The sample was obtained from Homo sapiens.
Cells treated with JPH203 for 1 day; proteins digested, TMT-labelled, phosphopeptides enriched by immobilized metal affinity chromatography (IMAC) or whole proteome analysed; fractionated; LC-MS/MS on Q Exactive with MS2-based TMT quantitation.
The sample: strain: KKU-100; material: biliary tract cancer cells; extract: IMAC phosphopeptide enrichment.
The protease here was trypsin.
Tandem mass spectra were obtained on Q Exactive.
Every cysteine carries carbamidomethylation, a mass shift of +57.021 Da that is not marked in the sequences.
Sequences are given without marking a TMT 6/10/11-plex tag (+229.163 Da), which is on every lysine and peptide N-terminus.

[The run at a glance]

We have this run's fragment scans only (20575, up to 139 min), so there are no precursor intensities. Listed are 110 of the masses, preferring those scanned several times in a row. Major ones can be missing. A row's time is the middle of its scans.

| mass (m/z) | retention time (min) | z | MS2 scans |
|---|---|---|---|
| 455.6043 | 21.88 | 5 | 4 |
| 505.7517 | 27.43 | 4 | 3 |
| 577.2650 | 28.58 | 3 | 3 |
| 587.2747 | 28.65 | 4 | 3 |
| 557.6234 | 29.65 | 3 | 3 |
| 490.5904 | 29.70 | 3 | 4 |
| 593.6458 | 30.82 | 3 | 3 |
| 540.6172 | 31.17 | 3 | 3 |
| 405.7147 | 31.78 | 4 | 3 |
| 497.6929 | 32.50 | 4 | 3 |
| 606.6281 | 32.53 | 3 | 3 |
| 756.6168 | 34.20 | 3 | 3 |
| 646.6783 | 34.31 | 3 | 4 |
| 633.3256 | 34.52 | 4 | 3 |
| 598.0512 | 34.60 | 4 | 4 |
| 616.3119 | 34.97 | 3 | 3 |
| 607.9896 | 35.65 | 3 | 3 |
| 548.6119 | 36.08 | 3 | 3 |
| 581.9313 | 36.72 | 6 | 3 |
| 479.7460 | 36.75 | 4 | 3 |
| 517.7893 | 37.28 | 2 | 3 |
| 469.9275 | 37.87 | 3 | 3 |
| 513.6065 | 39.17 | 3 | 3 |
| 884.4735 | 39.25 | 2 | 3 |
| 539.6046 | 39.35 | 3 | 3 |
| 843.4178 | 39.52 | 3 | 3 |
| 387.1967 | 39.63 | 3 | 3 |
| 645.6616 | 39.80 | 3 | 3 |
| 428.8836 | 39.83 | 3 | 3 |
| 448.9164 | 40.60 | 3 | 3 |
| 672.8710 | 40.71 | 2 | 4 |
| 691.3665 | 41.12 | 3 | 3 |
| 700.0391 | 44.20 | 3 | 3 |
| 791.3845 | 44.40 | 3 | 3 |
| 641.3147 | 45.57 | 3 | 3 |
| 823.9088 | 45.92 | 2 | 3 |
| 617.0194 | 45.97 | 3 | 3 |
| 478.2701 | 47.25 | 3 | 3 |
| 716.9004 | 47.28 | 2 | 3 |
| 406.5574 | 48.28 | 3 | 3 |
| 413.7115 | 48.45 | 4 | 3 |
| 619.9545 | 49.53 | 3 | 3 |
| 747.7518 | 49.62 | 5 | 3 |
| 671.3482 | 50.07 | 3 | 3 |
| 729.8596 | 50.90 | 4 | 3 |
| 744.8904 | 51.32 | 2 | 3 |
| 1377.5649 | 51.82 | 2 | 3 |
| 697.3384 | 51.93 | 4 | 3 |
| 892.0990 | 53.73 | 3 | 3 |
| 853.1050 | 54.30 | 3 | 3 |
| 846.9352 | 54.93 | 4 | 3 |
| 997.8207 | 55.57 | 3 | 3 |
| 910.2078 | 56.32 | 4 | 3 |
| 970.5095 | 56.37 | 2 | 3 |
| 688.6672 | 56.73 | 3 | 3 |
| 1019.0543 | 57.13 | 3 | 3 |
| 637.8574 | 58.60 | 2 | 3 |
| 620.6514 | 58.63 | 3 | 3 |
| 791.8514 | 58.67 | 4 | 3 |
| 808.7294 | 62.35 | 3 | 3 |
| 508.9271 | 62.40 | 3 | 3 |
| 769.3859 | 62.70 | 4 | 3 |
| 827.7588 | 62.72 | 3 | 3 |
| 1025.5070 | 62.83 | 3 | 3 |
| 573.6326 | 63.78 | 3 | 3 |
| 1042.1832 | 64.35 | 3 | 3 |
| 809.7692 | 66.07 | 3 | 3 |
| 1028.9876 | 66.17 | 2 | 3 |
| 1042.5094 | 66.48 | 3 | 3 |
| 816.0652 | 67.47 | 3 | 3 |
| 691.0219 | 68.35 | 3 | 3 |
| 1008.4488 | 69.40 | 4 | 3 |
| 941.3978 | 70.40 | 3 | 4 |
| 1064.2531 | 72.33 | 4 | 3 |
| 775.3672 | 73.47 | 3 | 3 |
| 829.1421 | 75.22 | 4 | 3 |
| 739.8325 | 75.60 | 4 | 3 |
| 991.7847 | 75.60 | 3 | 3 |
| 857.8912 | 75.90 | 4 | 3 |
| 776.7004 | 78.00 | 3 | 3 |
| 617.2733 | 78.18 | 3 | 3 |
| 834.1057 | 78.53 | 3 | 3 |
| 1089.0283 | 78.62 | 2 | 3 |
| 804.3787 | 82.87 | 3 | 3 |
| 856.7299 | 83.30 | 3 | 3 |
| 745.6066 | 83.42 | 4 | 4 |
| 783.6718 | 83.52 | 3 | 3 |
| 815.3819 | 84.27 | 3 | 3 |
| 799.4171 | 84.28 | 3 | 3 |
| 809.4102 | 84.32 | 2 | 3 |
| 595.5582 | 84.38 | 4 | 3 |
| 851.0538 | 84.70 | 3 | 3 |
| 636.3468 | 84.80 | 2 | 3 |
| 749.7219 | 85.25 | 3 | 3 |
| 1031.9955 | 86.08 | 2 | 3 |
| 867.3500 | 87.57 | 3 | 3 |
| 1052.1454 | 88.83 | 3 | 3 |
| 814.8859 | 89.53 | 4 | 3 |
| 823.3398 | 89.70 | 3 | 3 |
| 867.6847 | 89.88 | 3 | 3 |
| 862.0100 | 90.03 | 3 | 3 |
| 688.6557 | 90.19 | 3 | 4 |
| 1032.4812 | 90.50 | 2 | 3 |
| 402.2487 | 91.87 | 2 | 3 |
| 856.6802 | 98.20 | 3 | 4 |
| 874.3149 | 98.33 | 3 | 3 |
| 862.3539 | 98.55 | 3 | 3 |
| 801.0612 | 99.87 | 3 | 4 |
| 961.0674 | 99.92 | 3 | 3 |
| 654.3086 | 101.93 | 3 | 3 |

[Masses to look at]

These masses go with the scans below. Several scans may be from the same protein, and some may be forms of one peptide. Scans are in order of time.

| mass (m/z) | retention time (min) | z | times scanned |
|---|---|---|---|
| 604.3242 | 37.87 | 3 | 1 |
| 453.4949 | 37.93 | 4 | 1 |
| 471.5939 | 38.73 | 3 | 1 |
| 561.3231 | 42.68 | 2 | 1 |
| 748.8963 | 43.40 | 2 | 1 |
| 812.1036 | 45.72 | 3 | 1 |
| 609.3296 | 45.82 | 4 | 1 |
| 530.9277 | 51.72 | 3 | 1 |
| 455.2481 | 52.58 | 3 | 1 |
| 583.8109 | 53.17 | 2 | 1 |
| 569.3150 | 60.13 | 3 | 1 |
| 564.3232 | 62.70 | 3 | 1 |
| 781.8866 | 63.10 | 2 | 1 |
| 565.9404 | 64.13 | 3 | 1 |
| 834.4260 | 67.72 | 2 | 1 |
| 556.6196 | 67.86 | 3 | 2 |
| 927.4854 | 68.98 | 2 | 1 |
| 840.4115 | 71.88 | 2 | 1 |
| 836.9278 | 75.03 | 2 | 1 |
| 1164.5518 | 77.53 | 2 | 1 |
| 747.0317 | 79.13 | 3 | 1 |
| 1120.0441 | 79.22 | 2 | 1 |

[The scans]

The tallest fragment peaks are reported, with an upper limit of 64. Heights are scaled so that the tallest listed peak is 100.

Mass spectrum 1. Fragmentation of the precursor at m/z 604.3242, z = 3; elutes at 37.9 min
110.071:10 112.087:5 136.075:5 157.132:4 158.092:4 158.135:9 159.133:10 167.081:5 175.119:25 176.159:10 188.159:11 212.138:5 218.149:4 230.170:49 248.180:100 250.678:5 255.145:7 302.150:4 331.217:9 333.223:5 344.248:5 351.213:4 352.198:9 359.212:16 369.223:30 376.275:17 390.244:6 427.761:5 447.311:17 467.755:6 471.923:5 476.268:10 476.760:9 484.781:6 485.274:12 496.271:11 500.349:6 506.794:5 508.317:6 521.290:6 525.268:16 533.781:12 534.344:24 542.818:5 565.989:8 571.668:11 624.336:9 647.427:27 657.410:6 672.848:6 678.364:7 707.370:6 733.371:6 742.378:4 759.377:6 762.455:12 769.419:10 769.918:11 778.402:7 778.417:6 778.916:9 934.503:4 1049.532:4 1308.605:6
Peak assignments: 376.28: y1 +K; 447.31: y2 +A; 534.34: y3 +S; 647.43: y4 +L; 762.46: y5 +D; 934.50: y7 +GD; 467.76: y7 2+; 390.24: b5-H3PO4 2+; 476.27: b7-H3PO4 2+; 533.78: b8-H3PO4 2+; 571.67: precursor-H3PO4 3+; 112.09: Imm-R-NH3; 230.17: tag ion
Leading candidate: RRPAS[+79.9663]GDDLSAK
Match confidence: confident
Protein: DCN1-like protein 4 (DCUN1D4, Q92564)

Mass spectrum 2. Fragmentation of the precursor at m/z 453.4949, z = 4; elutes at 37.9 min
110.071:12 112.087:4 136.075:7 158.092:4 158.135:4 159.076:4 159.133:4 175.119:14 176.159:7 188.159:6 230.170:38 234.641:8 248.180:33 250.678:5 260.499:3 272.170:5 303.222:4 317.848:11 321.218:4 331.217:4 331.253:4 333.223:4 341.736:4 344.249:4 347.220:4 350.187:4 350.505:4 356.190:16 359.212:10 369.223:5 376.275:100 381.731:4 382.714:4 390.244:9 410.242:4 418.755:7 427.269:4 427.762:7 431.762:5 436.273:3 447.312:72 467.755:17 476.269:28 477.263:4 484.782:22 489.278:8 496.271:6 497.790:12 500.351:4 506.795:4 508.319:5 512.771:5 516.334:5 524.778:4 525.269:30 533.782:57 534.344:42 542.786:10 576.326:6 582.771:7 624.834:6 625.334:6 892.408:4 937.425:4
The same neutral mass as scan 1, in a different charge state and at about the same time. The peaks in common include scan 1's y1, y2, y3 and y7 2+.
Peak assignments: 376.28: y1 +K; 447.31: y2 +A; 534.34: y3 +S; 381.73: y5 2+ +DL; 467.76: y7 2+ +GD; 350.51: b7 3+; 582.77: b8 2+ +D; 516.33: y3-H2O; 347.22: b4-NH3 2+; 390.24: b5-H3PO4 2+; 418.76: b6-H3PO4 2+; 476.27: b7-H3PO4 2+; 533.78: b8-H3PO4 2+; 159.08: int(SA); 112.09: Imm-R-NH3; 230.17: tag ion
Leading candidate: RRPAS[+79.9663]GDDLSAK
Match confidence: confident
Protein: DCN1-like protein 4 (DCUN1D4, Q92564)

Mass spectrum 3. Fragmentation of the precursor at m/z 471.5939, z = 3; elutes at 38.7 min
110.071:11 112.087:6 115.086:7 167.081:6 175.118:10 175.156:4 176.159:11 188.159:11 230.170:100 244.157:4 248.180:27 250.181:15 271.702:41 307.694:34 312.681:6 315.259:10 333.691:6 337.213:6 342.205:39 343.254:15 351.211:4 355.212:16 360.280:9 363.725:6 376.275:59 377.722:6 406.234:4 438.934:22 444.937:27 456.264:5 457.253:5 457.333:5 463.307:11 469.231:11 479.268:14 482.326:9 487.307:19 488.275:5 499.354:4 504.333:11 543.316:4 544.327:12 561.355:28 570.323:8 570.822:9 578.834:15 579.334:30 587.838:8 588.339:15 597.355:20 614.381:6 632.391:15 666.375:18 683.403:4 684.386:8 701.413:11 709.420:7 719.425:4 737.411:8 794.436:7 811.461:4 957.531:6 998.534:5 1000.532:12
Peak assignments: 376.28: y1 +K; 504.33: y2 +Q; 561.36: y3 +G; 632.39: y4 +A; 343.25: b1 +I; 499.35: b2 +R; 250.18: b2 2+; 614.38: b3 +D; 307.69: b3 2+; 487.31: y2-NH3; 244.16: y2-NH3 2+; 544.33: y3-NH3; 701.41: y5-H3PO4; 351.21: y5-H3PO4 2+; 482.33: b2-NH3; 597.36: b3-NH3; 683.40: b4-H3PO4; 342.21: b4-H3PO4 2+; 377.72: b5-H3PO4 2+; 811.46: b6-H3PO4; 406.23: b6-H3PO4 2+; 315.26: a1; 438.93: precursor-H3PO4 3+; 112.09: Imm-R-NH3; 230.17: tag ion
Leading candidate: IRDS[+79.9663]AGQK
Match confidence: confident
Protein: 6-phosphogluconate dehydrogenase, decarboxylating (PGD, P52209)

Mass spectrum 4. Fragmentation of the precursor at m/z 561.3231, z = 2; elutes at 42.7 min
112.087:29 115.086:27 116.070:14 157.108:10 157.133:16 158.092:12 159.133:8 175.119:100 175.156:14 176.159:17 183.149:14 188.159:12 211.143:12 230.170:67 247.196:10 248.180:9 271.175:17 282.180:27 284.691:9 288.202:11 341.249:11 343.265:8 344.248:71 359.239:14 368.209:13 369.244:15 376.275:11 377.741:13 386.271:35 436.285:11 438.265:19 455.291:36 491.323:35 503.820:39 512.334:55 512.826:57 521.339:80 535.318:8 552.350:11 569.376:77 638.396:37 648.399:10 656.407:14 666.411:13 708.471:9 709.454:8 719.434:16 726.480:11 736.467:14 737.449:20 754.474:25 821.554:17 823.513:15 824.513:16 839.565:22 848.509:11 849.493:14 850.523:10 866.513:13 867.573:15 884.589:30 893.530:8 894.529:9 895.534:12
Peak assignments: 175.12: y1 +R; 288.20: y2 +L; 569.38: y5 +PAL; 386.27: b1 +R; 157.11: y1-H2O; 158.09: y1-NH3; 271.18: y2-NH3; 638.40: y6-H3PO4; 455.29: b2-H3PO4; 552.35: b3-H3PO4; 736.47: b5-H3PO4; 512.33: precursor-H3PO4 2+; 282.18: int(PAL); 112.09: Imm-R-NH3; 230.17: tag ion
Leading candidate: RS[+79.9663]PALLR
Match confidence: possible
Next best: RS[+79.9663]LPALR, unlikely

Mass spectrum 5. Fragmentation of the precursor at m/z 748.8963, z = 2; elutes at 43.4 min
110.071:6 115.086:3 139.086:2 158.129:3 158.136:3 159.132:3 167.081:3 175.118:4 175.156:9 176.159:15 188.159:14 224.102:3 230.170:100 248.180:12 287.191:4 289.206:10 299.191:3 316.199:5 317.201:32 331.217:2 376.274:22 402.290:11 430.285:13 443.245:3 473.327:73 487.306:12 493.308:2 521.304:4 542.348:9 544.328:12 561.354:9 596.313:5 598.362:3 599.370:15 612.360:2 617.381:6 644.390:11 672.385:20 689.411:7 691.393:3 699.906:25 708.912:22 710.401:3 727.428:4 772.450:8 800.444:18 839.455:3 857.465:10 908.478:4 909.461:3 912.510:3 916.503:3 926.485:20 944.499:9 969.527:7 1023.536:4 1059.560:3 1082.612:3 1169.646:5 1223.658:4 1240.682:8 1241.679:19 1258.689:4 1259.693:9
Peak assignments: 376.27: y1 +K; 473.33: y2 +P; 317.20: b1 +S; 430.29: b2 +L; 487.31: b3 +G; 544.33: b4 +G; 672.39: b5 +Q; 800.44: b6 +Q; 857.47: b7 +G; 542.35: y3-H3PO4; 599.37: y4-H3PO4; 727.43: y5-H3PO4; 912.51: y7-H3PO4; 969.53: y8-H3PO4; 1082.61: y9-H3PO4; 839.46: b7-H2O; 926.49: b8-H3PO4; 1023.54: b9-H3PO4; 289.21: a1; 402.29: a2; 644.39: a5; 772.45: a6; 699.91: precursor-H3PO4 2+; 230.17: tag ion
Leading candidate: SLGGQQGS[+79.9663]PK
Match confidence: confident
Protein: IQ motif and SEC7 domain-containing protein 1 (IQSEC1, Q6DN90)

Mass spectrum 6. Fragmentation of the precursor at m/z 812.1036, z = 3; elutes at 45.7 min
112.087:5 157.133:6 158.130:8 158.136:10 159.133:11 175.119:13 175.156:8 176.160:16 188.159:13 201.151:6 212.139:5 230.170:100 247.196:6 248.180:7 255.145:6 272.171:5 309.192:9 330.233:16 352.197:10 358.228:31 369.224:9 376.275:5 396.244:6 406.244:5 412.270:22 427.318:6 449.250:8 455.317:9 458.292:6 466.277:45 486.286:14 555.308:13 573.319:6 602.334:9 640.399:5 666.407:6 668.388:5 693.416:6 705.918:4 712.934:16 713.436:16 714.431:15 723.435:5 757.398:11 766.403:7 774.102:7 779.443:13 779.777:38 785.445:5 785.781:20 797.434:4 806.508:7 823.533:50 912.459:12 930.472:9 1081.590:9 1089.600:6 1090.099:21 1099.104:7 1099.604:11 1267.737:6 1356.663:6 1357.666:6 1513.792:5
Peak assignments: 175.12: y1 +R; 272.17: y2 +P; 369.22: y3 +P; 466.28: y4 +P; 823.53: y5 +K; 412.27: y5 2+; 712.93: y8 2+ +KED; 358.23: b1 +Q; 486.29: b2 +Q; 255.15: y2-NH3; 352.20: y3-NH3; 449.25: y4-NH3; 806.51: y5-NH3; 555.31: b3-H3PO4; 668.39: b4-H3PO4; 797.43: b5-H3PO4; 912.46: b6-H3PO4; 1513.79: b9-H3PO4; 757.40: b9-H3PO4 2+; 330.23: a1; 458.29: a2; 779.44: precursor-H3PO4 3+; 455.32: int(KP); 602.33: int(EDK); 112.09: Imm-R-NH3; 230.17: tag ion; 713.44: y8 2+ iso1
Leading candidate: QQS[+79.9663]IEDKEDKPPPR
Match confidence: confident
Protein: Protein PRRC2B (PRRC2B, Q5JSZ5)

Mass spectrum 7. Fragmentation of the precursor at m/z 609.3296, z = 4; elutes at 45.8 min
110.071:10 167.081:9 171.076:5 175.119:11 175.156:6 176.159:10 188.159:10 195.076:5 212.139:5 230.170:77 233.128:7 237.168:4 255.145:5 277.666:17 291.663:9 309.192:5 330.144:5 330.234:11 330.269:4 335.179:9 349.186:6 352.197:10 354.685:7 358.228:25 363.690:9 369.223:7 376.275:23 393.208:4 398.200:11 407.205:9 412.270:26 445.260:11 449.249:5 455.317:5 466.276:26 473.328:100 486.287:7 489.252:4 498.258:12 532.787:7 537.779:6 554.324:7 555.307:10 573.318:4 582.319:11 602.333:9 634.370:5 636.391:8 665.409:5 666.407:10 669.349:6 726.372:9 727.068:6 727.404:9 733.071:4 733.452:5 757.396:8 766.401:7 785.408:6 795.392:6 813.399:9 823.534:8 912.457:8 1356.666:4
Same neutral mass as scan 6, in a different charge state and at about the same time. The peaks in common include that scan's b1, b2, y1, y3, y4, y5 and y5 2+.
Peak assignments: 175.12: y1 +R; 369.22: y3 +PP; 466.28: y4 +P; 823.53: y5 +K; 412.27: y5 2+; 358.23: b1 +Q; 486.29: b2 +Q; 255.15: y2-NH3; 352.20: y3-NH3; 449.25: y4-NH3; 555.31: b3-H3PO4; 912.46: b6-H3PO4; 757.40: b9-H3PO4 2+; 330.23: a1; 602.33: int(EDK); 230.17: tag ion
Leading candidate: QQS[+79.9663]IEDKEDKPPPR
Match confidence: confident
Protein: Protein PRRC2B (PRRC2B, Q5JSZ5)

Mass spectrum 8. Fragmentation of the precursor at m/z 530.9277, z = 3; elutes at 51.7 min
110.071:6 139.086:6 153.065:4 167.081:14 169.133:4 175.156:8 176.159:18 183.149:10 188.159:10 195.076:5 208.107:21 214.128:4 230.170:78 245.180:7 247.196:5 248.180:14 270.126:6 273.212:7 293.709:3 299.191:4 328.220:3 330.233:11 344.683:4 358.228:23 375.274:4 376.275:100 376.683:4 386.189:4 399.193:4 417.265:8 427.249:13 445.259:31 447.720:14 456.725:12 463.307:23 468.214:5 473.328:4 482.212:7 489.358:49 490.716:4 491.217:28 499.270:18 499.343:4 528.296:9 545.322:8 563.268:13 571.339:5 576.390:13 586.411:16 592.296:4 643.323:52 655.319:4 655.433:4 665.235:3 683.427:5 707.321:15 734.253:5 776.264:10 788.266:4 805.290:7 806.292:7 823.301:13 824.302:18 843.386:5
Peak assignments: 376.28: y1 +K; 489.36: y2 +I; 245.18: y2 2+; 586.41: y3 +P; 293.71: y3 2+; 358.23: b1 +Q; 445.26: b2 +S; 592.30: b3 +M[+15.9949]; 707.32: b4 +D; 655.43: y4-H3PO4; 328.22: y4-H3PO4 2+; 427.25: b2-H2O; 528.30: b3-CH4SO; 643.32: b4-CH4SO; 330.23: a1; 417.27: a2; 230.17: tag ion
Leading candidate: QSM[+15.9949]DMS[+79.9663]PIK
Match confidence: confident
Protein: ATP-dependent RNA helicase DHX8 (DHX8, Q14562)

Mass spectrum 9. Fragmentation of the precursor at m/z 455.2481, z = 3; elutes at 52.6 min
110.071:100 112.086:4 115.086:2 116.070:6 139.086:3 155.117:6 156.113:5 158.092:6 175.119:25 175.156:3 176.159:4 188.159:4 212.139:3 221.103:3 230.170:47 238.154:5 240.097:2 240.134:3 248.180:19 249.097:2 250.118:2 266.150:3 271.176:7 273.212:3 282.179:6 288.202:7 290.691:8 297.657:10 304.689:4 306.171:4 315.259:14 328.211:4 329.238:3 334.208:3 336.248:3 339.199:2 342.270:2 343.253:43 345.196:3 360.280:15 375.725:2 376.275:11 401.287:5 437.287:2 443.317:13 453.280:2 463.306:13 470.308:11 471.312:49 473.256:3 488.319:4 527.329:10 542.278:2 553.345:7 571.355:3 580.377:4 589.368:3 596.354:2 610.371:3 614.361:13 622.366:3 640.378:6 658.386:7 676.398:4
Peak assignments: 175.12: y1 +R; 288.20: y2 +L; 401.29: y3 +I; 488.32: y4 +S; 589.37: y5 +T; 343.25: b1 +L; 471.31: b2 +Q; 304.69: b3 2+ +H; 158.09: y1-NH3; 271.18: y2-NH3; 470.31: y4-H2O; 571.36: y5-H2O; 658.39: y6-H3PO4; 339.20: b4-H3PO4 2+; 315.26: a1; 443.32: a2; 580.38: a3; 110.07: Imm-H; 112.09: Imm-R-NH3; 230.17: tag ion
Leading candidate: LQHS[+79.9663]TSILR
Match confidence: probable
Protein: IQ motif and SEC7 domain-containing protein 1 (IQSEC1, Q6DN90)

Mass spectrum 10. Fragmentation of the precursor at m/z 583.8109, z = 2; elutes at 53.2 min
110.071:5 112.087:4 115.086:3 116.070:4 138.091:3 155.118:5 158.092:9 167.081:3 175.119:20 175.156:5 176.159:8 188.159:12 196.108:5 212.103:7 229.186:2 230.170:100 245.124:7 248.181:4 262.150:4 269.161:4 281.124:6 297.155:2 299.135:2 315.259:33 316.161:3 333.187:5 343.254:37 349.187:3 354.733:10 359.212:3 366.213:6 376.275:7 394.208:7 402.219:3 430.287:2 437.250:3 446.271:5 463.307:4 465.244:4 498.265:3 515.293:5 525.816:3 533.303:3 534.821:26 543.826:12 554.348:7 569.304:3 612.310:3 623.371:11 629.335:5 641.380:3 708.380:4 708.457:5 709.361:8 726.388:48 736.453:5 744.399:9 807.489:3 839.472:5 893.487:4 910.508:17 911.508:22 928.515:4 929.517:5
Peak assignments: 175.12: y1 +R; 262.15: y2 +S; 333.19: y3 +A; 446.27: y4 +I; 343.25: b1 +L; 554.35: b3 +PN; 158.09: y1-NH3; 245.12: y2-NH3; 316.16: y3-NH3; 515.29: y5-H3PO4; 629.34: y6-H3PO4; 726.39: y7-H3PO4; 623.37: b4-H3PO4; 736.45: b5-H3PO4; 807.49: b6-H3PO4; 315.26: a1; 534.82: precursor-H3PO4 2+; 112.09: Imm-R-NH3; 230.17: tag ion
Leading candidate: LPNS[+79.9663]IASR
Match confidence: confident
Protein: Tetratricopeptide repeat protein 7A (TTC7A, Q9ULT0)

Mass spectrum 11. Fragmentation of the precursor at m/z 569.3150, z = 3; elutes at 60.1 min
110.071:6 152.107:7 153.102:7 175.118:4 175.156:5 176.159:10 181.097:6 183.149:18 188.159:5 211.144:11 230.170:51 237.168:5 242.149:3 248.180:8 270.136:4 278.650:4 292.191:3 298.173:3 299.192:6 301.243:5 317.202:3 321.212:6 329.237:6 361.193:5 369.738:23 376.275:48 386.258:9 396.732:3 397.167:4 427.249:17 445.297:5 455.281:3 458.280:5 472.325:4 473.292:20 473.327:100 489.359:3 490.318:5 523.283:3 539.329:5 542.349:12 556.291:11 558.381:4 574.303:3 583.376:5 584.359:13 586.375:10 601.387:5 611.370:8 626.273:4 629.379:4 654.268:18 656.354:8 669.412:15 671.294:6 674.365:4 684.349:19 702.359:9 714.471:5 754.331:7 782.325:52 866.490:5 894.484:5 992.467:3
Peak assignments: 376.28: y1 +K; 473.33: y2 +P; 237.17: y2 2+; 601.39: y3 +Q; 714.47: y4 +L; 397.17: b1 +S[+79.9663]; 654.27: b3 +QE; 782.33: b4 +Q; 992.47: b6 +PL; 583.38: y3-H2O; 584.36: y3-NH3; 427.25: b2-H3PO4; 556.29: b3-H3PO4; 684.35: b4-H3PO4; 894.48: b6-H3PO4; 626.27: a3; 754.33: a4; 183.15: int(PL-CO); 211.14: int(PL); 242.15: int(LQ); 230.17: tag ion
Leading candidate: S[+79.9663]QEQPLLQPK
Match confidence: confident
Protein: RING finger protein unkempt homolog (UNK, Q9C0B0)

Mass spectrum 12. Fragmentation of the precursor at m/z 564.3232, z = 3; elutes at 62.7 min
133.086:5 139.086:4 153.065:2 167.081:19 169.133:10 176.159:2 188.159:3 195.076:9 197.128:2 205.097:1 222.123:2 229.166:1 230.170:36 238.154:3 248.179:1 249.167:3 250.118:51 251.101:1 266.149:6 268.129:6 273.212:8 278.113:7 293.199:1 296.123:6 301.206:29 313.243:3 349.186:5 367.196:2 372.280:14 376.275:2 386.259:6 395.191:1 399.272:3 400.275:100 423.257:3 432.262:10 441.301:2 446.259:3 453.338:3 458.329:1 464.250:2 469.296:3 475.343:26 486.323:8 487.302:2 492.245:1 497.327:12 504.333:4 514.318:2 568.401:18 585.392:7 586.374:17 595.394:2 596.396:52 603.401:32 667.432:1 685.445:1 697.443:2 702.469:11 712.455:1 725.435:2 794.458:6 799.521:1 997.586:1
Peak assignments: 475.34: y2 +KV; 603.40: y3 +Q; 702.47: y4 +V; 799.52: y5 +P; 301.21: b1 +A; 400.28: b2 +V; 497.33: b3 +P; 596.40: b4 +V; 725.44: b5 +E; 585.39: y3-H2O; 586.37: y3-NH3; 685.45: y4-NH3; 997.59: y7-H3PO4; 794.46: b6-H3PO4; 273.21: a1; 372.28: a2; 568.40: a4; 697.44: a5; 169.13: int(VP-CO); 197.13: int(VP); 458.33: int(QK-CO); 486.32: int(QK); 230.17: tag ion
Leading candidate: AVPVES[+79.9663]PVQKV
Match confidence: confident
Protein: Adenosine 3'-phospho 5'-phosphosulfate transporter 1 (SLC35B2, Q8TB61)

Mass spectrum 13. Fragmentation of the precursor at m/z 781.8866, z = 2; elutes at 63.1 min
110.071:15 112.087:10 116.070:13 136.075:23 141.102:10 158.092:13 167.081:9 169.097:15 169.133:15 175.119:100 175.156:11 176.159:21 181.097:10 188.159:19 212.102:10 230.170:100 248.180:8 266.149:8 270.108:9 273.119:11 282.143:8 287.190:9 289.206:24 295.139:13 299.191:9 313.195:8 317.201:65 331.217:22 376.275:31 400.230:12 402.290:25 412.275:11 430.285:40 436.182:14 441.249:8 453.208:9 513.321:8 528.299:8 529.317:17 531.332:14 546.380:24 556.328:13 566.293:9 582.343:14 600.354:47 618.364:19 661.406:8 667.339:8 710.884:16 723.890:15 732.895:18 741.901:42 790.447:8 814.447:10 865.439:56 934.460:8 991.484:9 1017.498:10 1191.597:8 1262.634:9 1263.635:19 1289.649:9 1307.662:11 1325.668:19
Peak assignments: 175.12: y1 +R; 453.21: y3 +YD; 566.29: y4 +L; 667.34: y5 +T; 865.44: y7 +PT; 317.20: b1 +S; 430.29: b2 +I; 531.33: b3 +T; 158.09: y1-NH3; 273.12: y2-NH3; 436.18: y3-NH3; 934.46: y8-H3PO4; 412.28: b2-H2O; 513.32: b3-H2O; 600.35: b4-H3PO4; 289.21: a1; 402.29: a2; 732.90: precursor-H3PO4 2+; 112.09: Imm-R-NH3; 136.08: Imm-Y; 230.17: tag ion
Leading candidate: SITS[+79.9663]PTTLYDR
Match confidence: probable
Protein: Retinoblastoma-like protein 2 (RBL2, Q08999)

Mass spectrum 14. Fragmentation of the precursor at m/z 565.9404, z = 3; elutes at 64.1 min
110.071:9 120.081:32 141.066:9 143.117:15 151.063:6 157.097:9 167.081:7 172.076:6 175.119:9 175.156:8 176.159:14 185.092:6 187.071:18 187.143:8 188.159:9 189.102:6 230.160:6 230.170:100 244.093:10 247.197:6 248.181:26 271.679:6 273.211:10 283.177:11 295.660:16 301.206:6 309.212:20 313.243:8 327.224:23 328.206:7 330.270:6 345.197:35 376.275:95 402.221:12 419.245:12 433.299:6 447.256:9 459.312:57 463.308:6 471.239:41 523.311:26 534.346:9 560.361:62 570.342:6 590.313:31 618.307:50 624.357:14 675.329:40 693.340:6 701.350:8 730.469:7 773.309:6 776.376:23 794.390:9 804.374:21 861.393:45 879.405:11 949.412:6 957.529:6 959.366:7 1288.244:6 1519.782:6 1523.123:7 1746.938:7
Peak assignments: 376.28: y1 +K; 523.31: y2 +M[+15.9949]; 624.36: y3 +T; 345.20: b1 +D; 402.22: b2 +G; 773.31: b5 +S[+79.9663]FG; 959.37: b7 +EG; 459.31: y2-CH4SO; 560.36: y3-CH4SO; 730.47: y5-CH4SO; 471.24: b3-H3PO4; 618.31: b4-H3PO4; 675.33: b5-H3PO4; 804.37: b6-H3PO4; 861.39: b7-H3PO4; 244.09: int(GEG); 120.08: Imm-F; 230.17: tag ion
Leading candidate: DGS[+79.9663]FGEGLTM[+15.9949]K
Match confidence: confident
Protein: Tetratricopeptide repeat protein 7A (TTC7A, Q9ULT0)

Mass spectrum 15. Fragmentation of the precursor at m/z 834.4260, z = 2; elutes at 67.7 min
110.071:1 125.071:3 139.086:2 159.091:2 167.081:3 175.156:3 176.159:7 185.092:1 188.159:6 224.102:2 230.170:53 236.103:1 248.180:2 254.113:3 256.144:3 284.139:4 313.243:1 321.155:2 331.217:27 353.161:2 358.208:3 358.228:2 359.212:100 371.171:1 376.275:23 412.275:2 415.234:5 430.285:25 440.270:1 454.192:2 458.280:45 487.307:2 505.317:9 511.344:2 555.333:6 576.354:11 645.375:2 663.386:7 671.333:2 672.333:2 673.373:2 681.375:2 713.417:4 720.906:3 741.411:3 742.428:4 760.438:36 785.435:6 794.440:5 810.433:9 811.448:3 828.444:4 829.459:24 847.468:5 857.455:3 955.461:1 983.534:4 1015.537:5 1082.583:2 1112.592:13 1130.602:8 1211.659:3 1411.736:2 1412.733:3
Peak assignments: 376.28: y1 +K; 505.32: y2 +E; 576.35: y3 +A; 663.39: y4 +S; 760.44: y5 +P; 359.21: b1 +E; 458.28: b2 +V; 555.33: b3 +P; 741.41: b4 +W; 487.31: y2-H2O; 645.38: y4-H2O; 742.43: y5-H2O; 829.46: y6-H3PO4; 415.23: y6-H3PO4 2+; 1015.54: y7-H3PO4; 1112.59: y8-H3PO4; 1211.66: y9-H3PO4; 440.27: b2-H2O; 810.43: b5-H3PO4; 331.22: a1; 430.29: a2; 713.42: a4; 785.44: precursor-H3PO4 2+; 167.08: int(PS-H2O); 185.09: int(PS); 256.14: int(PW-CO); 284.14: int(PW); 159.09: Imm-W; 230.17: tag ion
Leading candidate: EVPWS[+79.9663]PSAEK
Match confidence: confident
Protein: Protein PRRC2B (PRRC2B, Q5JSZ5)

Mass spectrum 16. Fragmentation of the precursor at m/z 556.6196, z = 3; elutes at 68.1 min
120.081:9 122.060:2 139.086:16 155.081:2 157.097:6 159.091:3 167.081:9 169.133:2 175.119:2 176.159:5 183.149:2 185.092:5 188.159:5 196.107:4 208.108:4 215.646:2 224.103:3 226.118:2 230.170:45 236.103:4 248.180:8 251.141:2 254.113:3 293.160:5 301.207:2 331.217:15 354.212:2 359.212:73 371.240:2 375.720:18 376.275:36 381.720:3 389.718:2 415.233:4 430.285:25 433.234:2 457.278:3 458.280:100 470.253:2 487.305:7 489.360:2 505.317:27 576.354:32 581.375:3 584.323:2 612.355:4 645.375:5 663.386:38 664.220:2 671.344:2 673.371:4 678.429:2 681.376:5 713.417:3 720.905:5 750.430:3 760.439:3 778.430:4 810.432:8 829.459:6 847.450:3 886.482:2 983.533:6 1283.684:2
The same neutral mass as scan 15, at another charge and at about the same time. The peaks in common include that scan's b1, b2, y1, y2, y3, y4 and y5.
Peak assignments: 376.28: y1 +K; 505.32: y2 +E; 576.35: y3 +A; 663.39: y4 +S; 760.44: y5 +P; 359.21: b1 +E; 458.28: b2 +V; 487.31: y2-H2O; 645.38: y4-H2O; 829.46: y6-H3PO4; 415.23: y6-H3PO4 2+; 810.43: b5-H3PO4; 331.22: a1; 430.29: a2; 157.10: int(PS-CO); 167.08: int(PS-H2O); 185.09: int(PS); 159.09: Imm-W; 230.17: tag ion
Leading candidate: EVPWS[+79.9663]PSAEK
Match confidence: confident
Protein: Protein PRRC2B (PRRC2B, Q5JSZ5)

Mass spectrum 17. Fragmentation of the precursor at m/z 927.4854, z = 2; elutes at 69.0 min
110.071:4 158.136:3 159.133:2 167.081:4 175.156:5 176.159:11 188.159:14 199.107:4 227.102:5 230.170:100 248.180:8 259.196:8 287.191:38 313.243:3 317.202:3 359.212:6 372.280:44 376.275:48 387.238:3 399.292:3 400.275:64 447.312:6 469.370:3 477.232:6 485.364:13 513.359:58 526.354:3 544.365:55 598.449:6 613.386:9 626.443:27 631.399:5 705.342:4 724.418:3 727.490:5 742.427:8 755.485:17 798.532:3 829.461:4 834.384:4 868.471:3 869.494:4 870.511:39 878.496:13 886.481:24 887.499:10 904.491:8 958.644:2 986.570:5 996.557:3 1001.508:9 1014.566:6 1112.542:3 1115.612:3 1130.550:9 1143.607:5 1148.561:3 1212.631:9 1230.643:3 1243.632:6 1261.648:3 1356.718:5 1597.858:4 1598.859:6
Peak assignments: 376.28: y1 +K; 447.31: y2 +A; 544.37: y3 +P; 287.19: b1 +G; 400.28: b2 +I; 513.36: b3 +L; 626.44: b4 +L; 755.49: b5 +E; 870.51: b6 +D; 1014.57: b8 +GS; 1143.61: b9 +E; 526.35: y3-H2O; 613.39: y4-H3PO4; 742.43: y5-H3PO4; 829.46: y6-H3PO4; 886.48: y7-H3PO4; 1001.51: y8-H3PO4; 1130.55: y9-H3PO4; 1243.63: y10-H3PO4; 1356.72: y11-H3PO4; 996.56: b8-H2O; 1212.63: b10-H3PO4; 259.20: a1; 372.28: a2; 485.36: a3; 598.45: a4; 727.49: a5; 986.57: a8; 1115.61: a9; 878.50: precursor-H3PO4 2+; 230.17: tag ion
Leading candidate: GILLEDGSES[+79.9663]PAK
Match confidence: confident
Protein: Retinoblastoma-like protein 2 (RBL2, Q08999)

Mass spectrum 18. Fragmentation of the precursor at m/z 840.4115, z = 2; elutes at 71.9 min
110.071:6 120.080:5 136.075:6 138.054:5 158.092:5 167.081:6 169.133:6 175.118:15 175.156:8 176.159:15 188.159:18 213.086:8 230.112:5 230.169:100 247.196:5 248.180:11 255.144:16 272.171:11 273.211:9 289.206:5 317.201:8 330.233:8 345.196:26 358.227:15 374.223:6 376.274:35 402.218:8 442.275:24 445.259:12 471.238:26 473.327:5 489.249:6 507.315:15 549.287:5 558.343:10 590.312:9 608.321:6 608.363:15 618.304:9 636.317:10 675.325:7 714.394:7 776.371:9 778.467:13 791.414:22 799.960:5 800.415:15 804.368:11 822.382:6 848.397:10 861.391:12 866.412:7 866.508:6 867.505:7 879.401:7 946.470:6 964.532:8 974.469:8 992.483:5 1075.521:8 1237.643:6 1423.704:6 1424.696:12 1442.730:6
Compared with scan 14, the neutral mass is about 15.99 Da lighter. The peaks in common include that scan's b1, b2 and y1. Moved by the same mass: that scan's y2 to 507.32, y3 to 608.36.
Peak assignments: 376.27: y1 +K; 507.32: y2 +M; 608.36: y3 +T; 778.47: y5 +GL; 964.53: y7 +GE; 345.20: b1 +D; 402.22: b2 +G; 1237.64: y10-H3PO4; 471.24: b3-H3PO4; 618.30: b4-H3PO4; 675.33: b5-H3PO4; 804.37: b6-H3PO4; 861.39: b7-H3PO4; 974.47: b8-H3PO4; 1075.52: b9-H3PO4; 317.20: a1; 374.22: a2; 791.41: precursor-H3PO4 2+; 120.08: Imm-F; 230.17: tag ion
Leading candidate: DGS[+79.9663]FGEGLTMK
Match confidence: confident
Protein: Tetratricopeptide repeat protein 7A (TTC7A, Q9ULT0)

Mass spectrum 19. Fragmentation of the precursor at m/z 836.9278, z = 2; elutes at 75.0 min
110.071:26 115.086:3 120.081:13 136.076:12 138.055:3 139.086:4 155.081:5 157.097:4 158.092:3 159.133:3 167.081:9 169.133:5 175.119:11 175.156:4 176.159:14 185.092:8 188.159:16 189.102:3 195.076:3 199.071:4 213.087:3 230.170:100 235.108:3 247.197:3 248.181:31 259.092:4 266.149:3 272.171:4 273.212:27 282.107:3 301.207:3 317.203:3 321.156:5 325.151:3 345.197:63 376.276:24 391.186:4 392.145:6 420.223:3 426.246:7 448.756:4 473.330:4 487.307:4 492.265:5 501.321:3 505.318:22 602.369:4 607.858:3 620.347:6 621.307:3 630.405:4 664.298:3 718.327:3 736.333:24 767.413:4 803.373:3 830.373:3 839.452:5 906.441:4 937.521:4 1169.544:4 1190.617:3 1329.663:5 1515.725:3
Peak assignments: 376.28: y1 +K; 505.32: y2 +E; 620.35: y3 +D; 767.41: y4 +F; 937.52: y6 +VA; 345.20: b1 +N[+0.9840]; 492.27: b2 +F; 621.31: b3 +E; 736.33: b4 +D; 906.44: b6 +VA; 487.31: y2-H2O; 718.33: b4-H2O; 317.20: a1; 392.15: int(FED); 120.08: Imm-F; 230.17: tag ion
Leading candidate: N[+0.9840]FEDVAFDEK
Match confidence: confident
Protein: Protein disulfide-isomerase (P4HB, P07237)

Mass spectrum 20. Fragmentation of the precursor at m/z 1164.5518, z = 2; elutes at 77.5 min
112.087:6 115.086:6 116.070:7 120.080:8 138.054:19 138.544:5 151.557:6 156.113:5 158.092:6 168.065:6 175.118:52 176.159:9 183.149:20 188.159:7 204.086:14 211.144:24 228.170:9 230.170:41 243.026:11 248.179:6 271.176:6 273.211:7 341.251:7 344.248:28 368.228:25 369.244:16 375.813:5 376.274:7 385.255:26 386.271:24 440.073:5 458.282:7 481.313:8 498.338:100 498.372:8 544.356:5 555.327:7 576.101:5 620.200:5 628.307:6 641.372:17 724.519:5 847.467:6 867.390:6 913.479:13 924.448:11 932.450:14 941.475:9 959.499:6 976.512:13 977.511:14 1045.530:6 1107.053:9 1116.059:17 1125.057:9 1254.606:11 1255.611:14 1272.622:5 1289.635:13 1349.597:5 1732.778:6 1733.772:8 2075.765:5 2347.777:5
Peak assignments: 175.12: y1 +R; 385.26: y3 +PL; 498.34: y4 +L; 847.47: y7 +FSD; 976.51: y8 +E; 1289.64: y11 +PTD; 386.27: b1 +R; 158.09: y1-NH3; 271.18: y2-NH3; 368.23: y3-NH3; 481.31: y4-NH3; 555.33: b2-NH3; 641.37: b3-H3PO4; 941.48: b6-H3PO4; 1254.61: b9-H3PO4; 1732.78: b13-H3PO4; 544.36: a2; 183.15: int(LP-CO); 211.14: int(LP); 112.09: Imm-R-NH3; 120.08: Imm-F; 230.17: tag ion; 977.51: y8 iso1; 1255.61: b9-H3PO4 iso1; 1733.77: b13-H3PO4 iso1
Leading candidate: RWS[+79.9663]GNEPTDEFSDLPLR
Match confidence: confident
Protein: DISP complex protein LRCH3 (LRCH3, Q96II8)

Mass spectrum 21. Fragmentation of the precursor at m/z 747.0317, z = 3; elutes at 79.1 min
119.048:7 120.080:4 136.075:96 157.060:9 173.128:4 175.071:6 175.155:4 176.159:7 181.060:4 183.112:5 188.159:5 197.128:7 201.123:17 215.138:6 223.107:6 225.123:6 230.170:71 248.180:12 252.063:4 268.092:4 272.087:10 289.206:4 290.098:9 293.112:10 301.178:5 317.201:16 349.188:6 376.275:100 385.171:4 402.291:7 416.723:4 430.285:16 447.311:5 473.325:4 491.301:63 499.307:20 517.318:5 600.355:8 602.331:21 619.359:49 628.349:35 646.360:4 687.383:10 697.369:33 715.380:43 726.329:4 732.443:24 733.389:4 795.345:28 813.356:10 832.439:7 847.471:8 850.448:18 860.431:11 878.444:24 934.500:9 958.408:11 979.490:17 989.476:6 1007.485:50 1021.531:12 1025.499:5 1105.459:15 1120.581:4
Peak assignments: 376.28: y1 +K; 491.30: y2 +D; 619.36: y3 +Q; 732.44: y4 +L; 847.47: y5 +D; 934.50: y6 +S; 1021.53: y7 +S; 317.20: b1 +S; 430.29: b2 +L; 726.33: b4 +S[+79.9663]E; 813.36: b5 +S; 1105.46: b7 +YE; 602.33: y3-NH3; 301.18: y3-H2O 2+; 499.31: b3-H3PO4; 628.35: b4-H3PO4; 715.38: b5-H3PO4; 795.35: b5-H2O; 878.44: b6-H3PO4; 958.41: b6-H2O; 1007.49: b7-H3PO4; 289.21: a1; 402.29: a2; 157.06: int(SS-H2O); 173.13: int(LS-CO); 175.07: int(SS); 183.11: int(LS-H2O); 201.12: int(LS); 272.09: int(SSD-H2O); 290.10: int(SSD); 293.11: int(YE); 136.08: Imm-Y; 230.17: tag ion
Leading candidate: SLS[+79.9663]ESYELSSDLQDK
Match confidence: likely
Next best: SLSES[+79.9663]YELSSDLQDK, unlikely
Protein: IQ motif and SEC7 domain-containing protein 1 (IQSEC1, Q6DN90)

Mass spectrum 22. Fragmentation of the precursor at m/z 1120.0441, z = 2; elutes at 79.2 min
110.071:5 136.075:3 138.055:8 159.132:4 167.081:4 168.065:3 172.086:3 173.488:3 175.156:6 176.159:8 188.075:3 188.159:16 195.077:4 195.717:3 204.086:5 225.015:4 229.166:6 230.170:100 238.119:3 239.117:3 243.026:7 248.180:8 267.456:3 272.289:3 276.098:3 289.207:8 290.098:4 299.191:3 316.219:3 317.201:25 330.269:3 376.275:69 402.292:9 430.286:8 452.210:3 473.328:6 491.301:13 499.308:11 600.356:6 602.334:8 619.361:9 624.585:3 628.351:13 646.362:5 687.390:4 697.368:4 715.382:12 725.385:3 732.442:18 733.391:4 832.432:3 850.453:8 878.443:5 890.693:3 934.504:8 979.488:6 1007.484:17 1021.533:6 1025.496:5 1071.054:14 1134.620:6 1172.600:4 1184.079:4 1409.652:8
Peak assignments: 376.28: y1 +K; 491.30: y2 +D; 619.36: y3 +Q; 732.44: y4 +L; 934.50: y6 +SD; 1021.53: y7 +S; 1134.62: y8 +L; 317.20: b1 +S; 430.29: b2 +L; 646.36: b4 +SE; 602.33: y3-NH3; 499.31: b3-H2O; 628.35: b4-H2O; 715.38: b5-H3PO4; 878.44: b6-H3PO4; 1007.48: b7-H3PO4; 1409.65: b11-H3PO4; 289.21: a1; 402.29: a2; 1071.05: precursor-H3PO4 2+; 290.10: int(SSD); 136.08: Imm-Y; 230.17: tag ion
Leading candidate: SLSES[+79.9663]YELSSDLQDK
Match confidence: likely
Next best: SLS[+79.9663]ESYELSSDLQDK, unlikely
Protein: IQ motif and SEC7 domain-containing protein 1 (IQSEC1, Q6DN90)

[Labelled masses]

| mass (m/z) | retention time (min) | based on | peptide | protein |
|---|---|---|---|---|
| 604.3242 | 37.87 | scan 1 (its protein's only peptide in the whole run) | RRPAS[+79.9663]GDDLSAK | DCUN1D4 (rests on one peptide) |
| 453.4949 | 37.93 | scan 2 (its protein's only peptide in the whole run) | RRPAS[+79.9663]GDDLSAK | DCUN1D4 (rests on one peptide) |
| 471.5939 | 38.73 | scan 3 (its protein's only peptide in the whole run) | IRDS[+79.9663]AGQK | PGD (rests on one peptide) |
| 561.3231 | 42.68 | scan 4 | RS[+79.9663]PALLR (uncertain) | - |
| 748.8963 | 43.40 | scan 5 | SLGGQQGS[+79.9663]PK | IQSEC1 |
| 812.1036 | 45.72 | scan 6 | QQS[+79.9663]IEDKEDKPPPR | PRRC2B |
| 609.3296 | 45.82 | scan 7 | QQS[+79.9663]IEDKEDKPPPR | PRRC2B |
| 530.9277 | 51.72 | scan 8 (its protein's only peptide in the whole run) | QSM[+15.9949]DMS[+79.9663]PIK | DHX8 (rests on one peptide) |
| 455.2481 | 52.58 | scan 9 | LQHS[+79.9663]TSILR | IQSEC1 |
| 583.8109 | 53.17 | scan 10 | LPNS[+79.9663]IASR | TTC7A |
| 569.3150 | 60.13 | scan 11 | S[+79.9663]QEQPLLQPK | UNK |
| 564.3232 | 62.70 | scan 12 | AVPVES[+79.9663]PVQKV | SLC35B2 |
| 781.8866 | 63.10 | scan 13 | SITS[+79.9663]PTTLYDR | RBL2 |
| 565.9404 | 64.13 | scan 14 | DGS[+79.9663]FGEGLTM[+15.9949]K | TTC7A |
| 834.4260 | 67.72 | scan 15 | EVPWS[+79.9663]PSAEK | PRRC2B |
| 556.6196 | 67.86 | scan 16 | EVPWS[+79.9663]PSAEK | PRRC2B |
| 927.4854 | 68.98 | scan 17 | GILLEDGSES[+79.9663]PAK | RBL2 |
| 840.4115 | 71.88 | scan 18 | DGS[+79.9663]FGEGLTMK | TTC7A |
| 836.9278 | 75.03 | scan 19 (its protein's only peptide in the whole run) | N[+0.9840]FEDVAFDEK | P4HB (rests on one peptide) |
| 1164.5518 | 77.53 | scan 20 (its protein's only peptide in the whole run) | RWS[+79.9663]GNEPTDEFSDLPLR | LRCH3 (rests on one peptide) |
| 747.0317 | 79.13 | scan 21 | SLS[+79.9663]ESYELSSDLQDK (site uncertain) | IQSEC1 |
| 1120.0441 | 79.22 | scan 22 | SLSES[+79.9663]YELSSDLQDK (site uncertain) | IQSEC1 |

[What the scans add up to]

- Scans 5, 9, 21 and 22: 3 peptides of IQ motif and SEC7 domain-containing protein 1 (IQSEC1, Q6DN90). These scans cover residues 84-92, 105-119 and 410-419 of its 963 residues.
- Scans 6, 7, 15 and 16: 2 peptides of Protein PRRC2B (PRRC2B, Q5JSZ5). These scans cover residues 478-491 and 552-561 of its 2229 residues.
- Scans 10, 14 and 18: 2 peptides of Tetratricopeptide repeat protein 7A (TTC7A, Q9ULT0). These scans cover residues 179-186 and 645-655 of its 858 residues.
- Scans 13 and 17: 2 peptides of Retinoblastoma-like protein 2 (RBL2, Q08999). These scans cover residues 659-669 and 1103-1115 of its 1139 residues.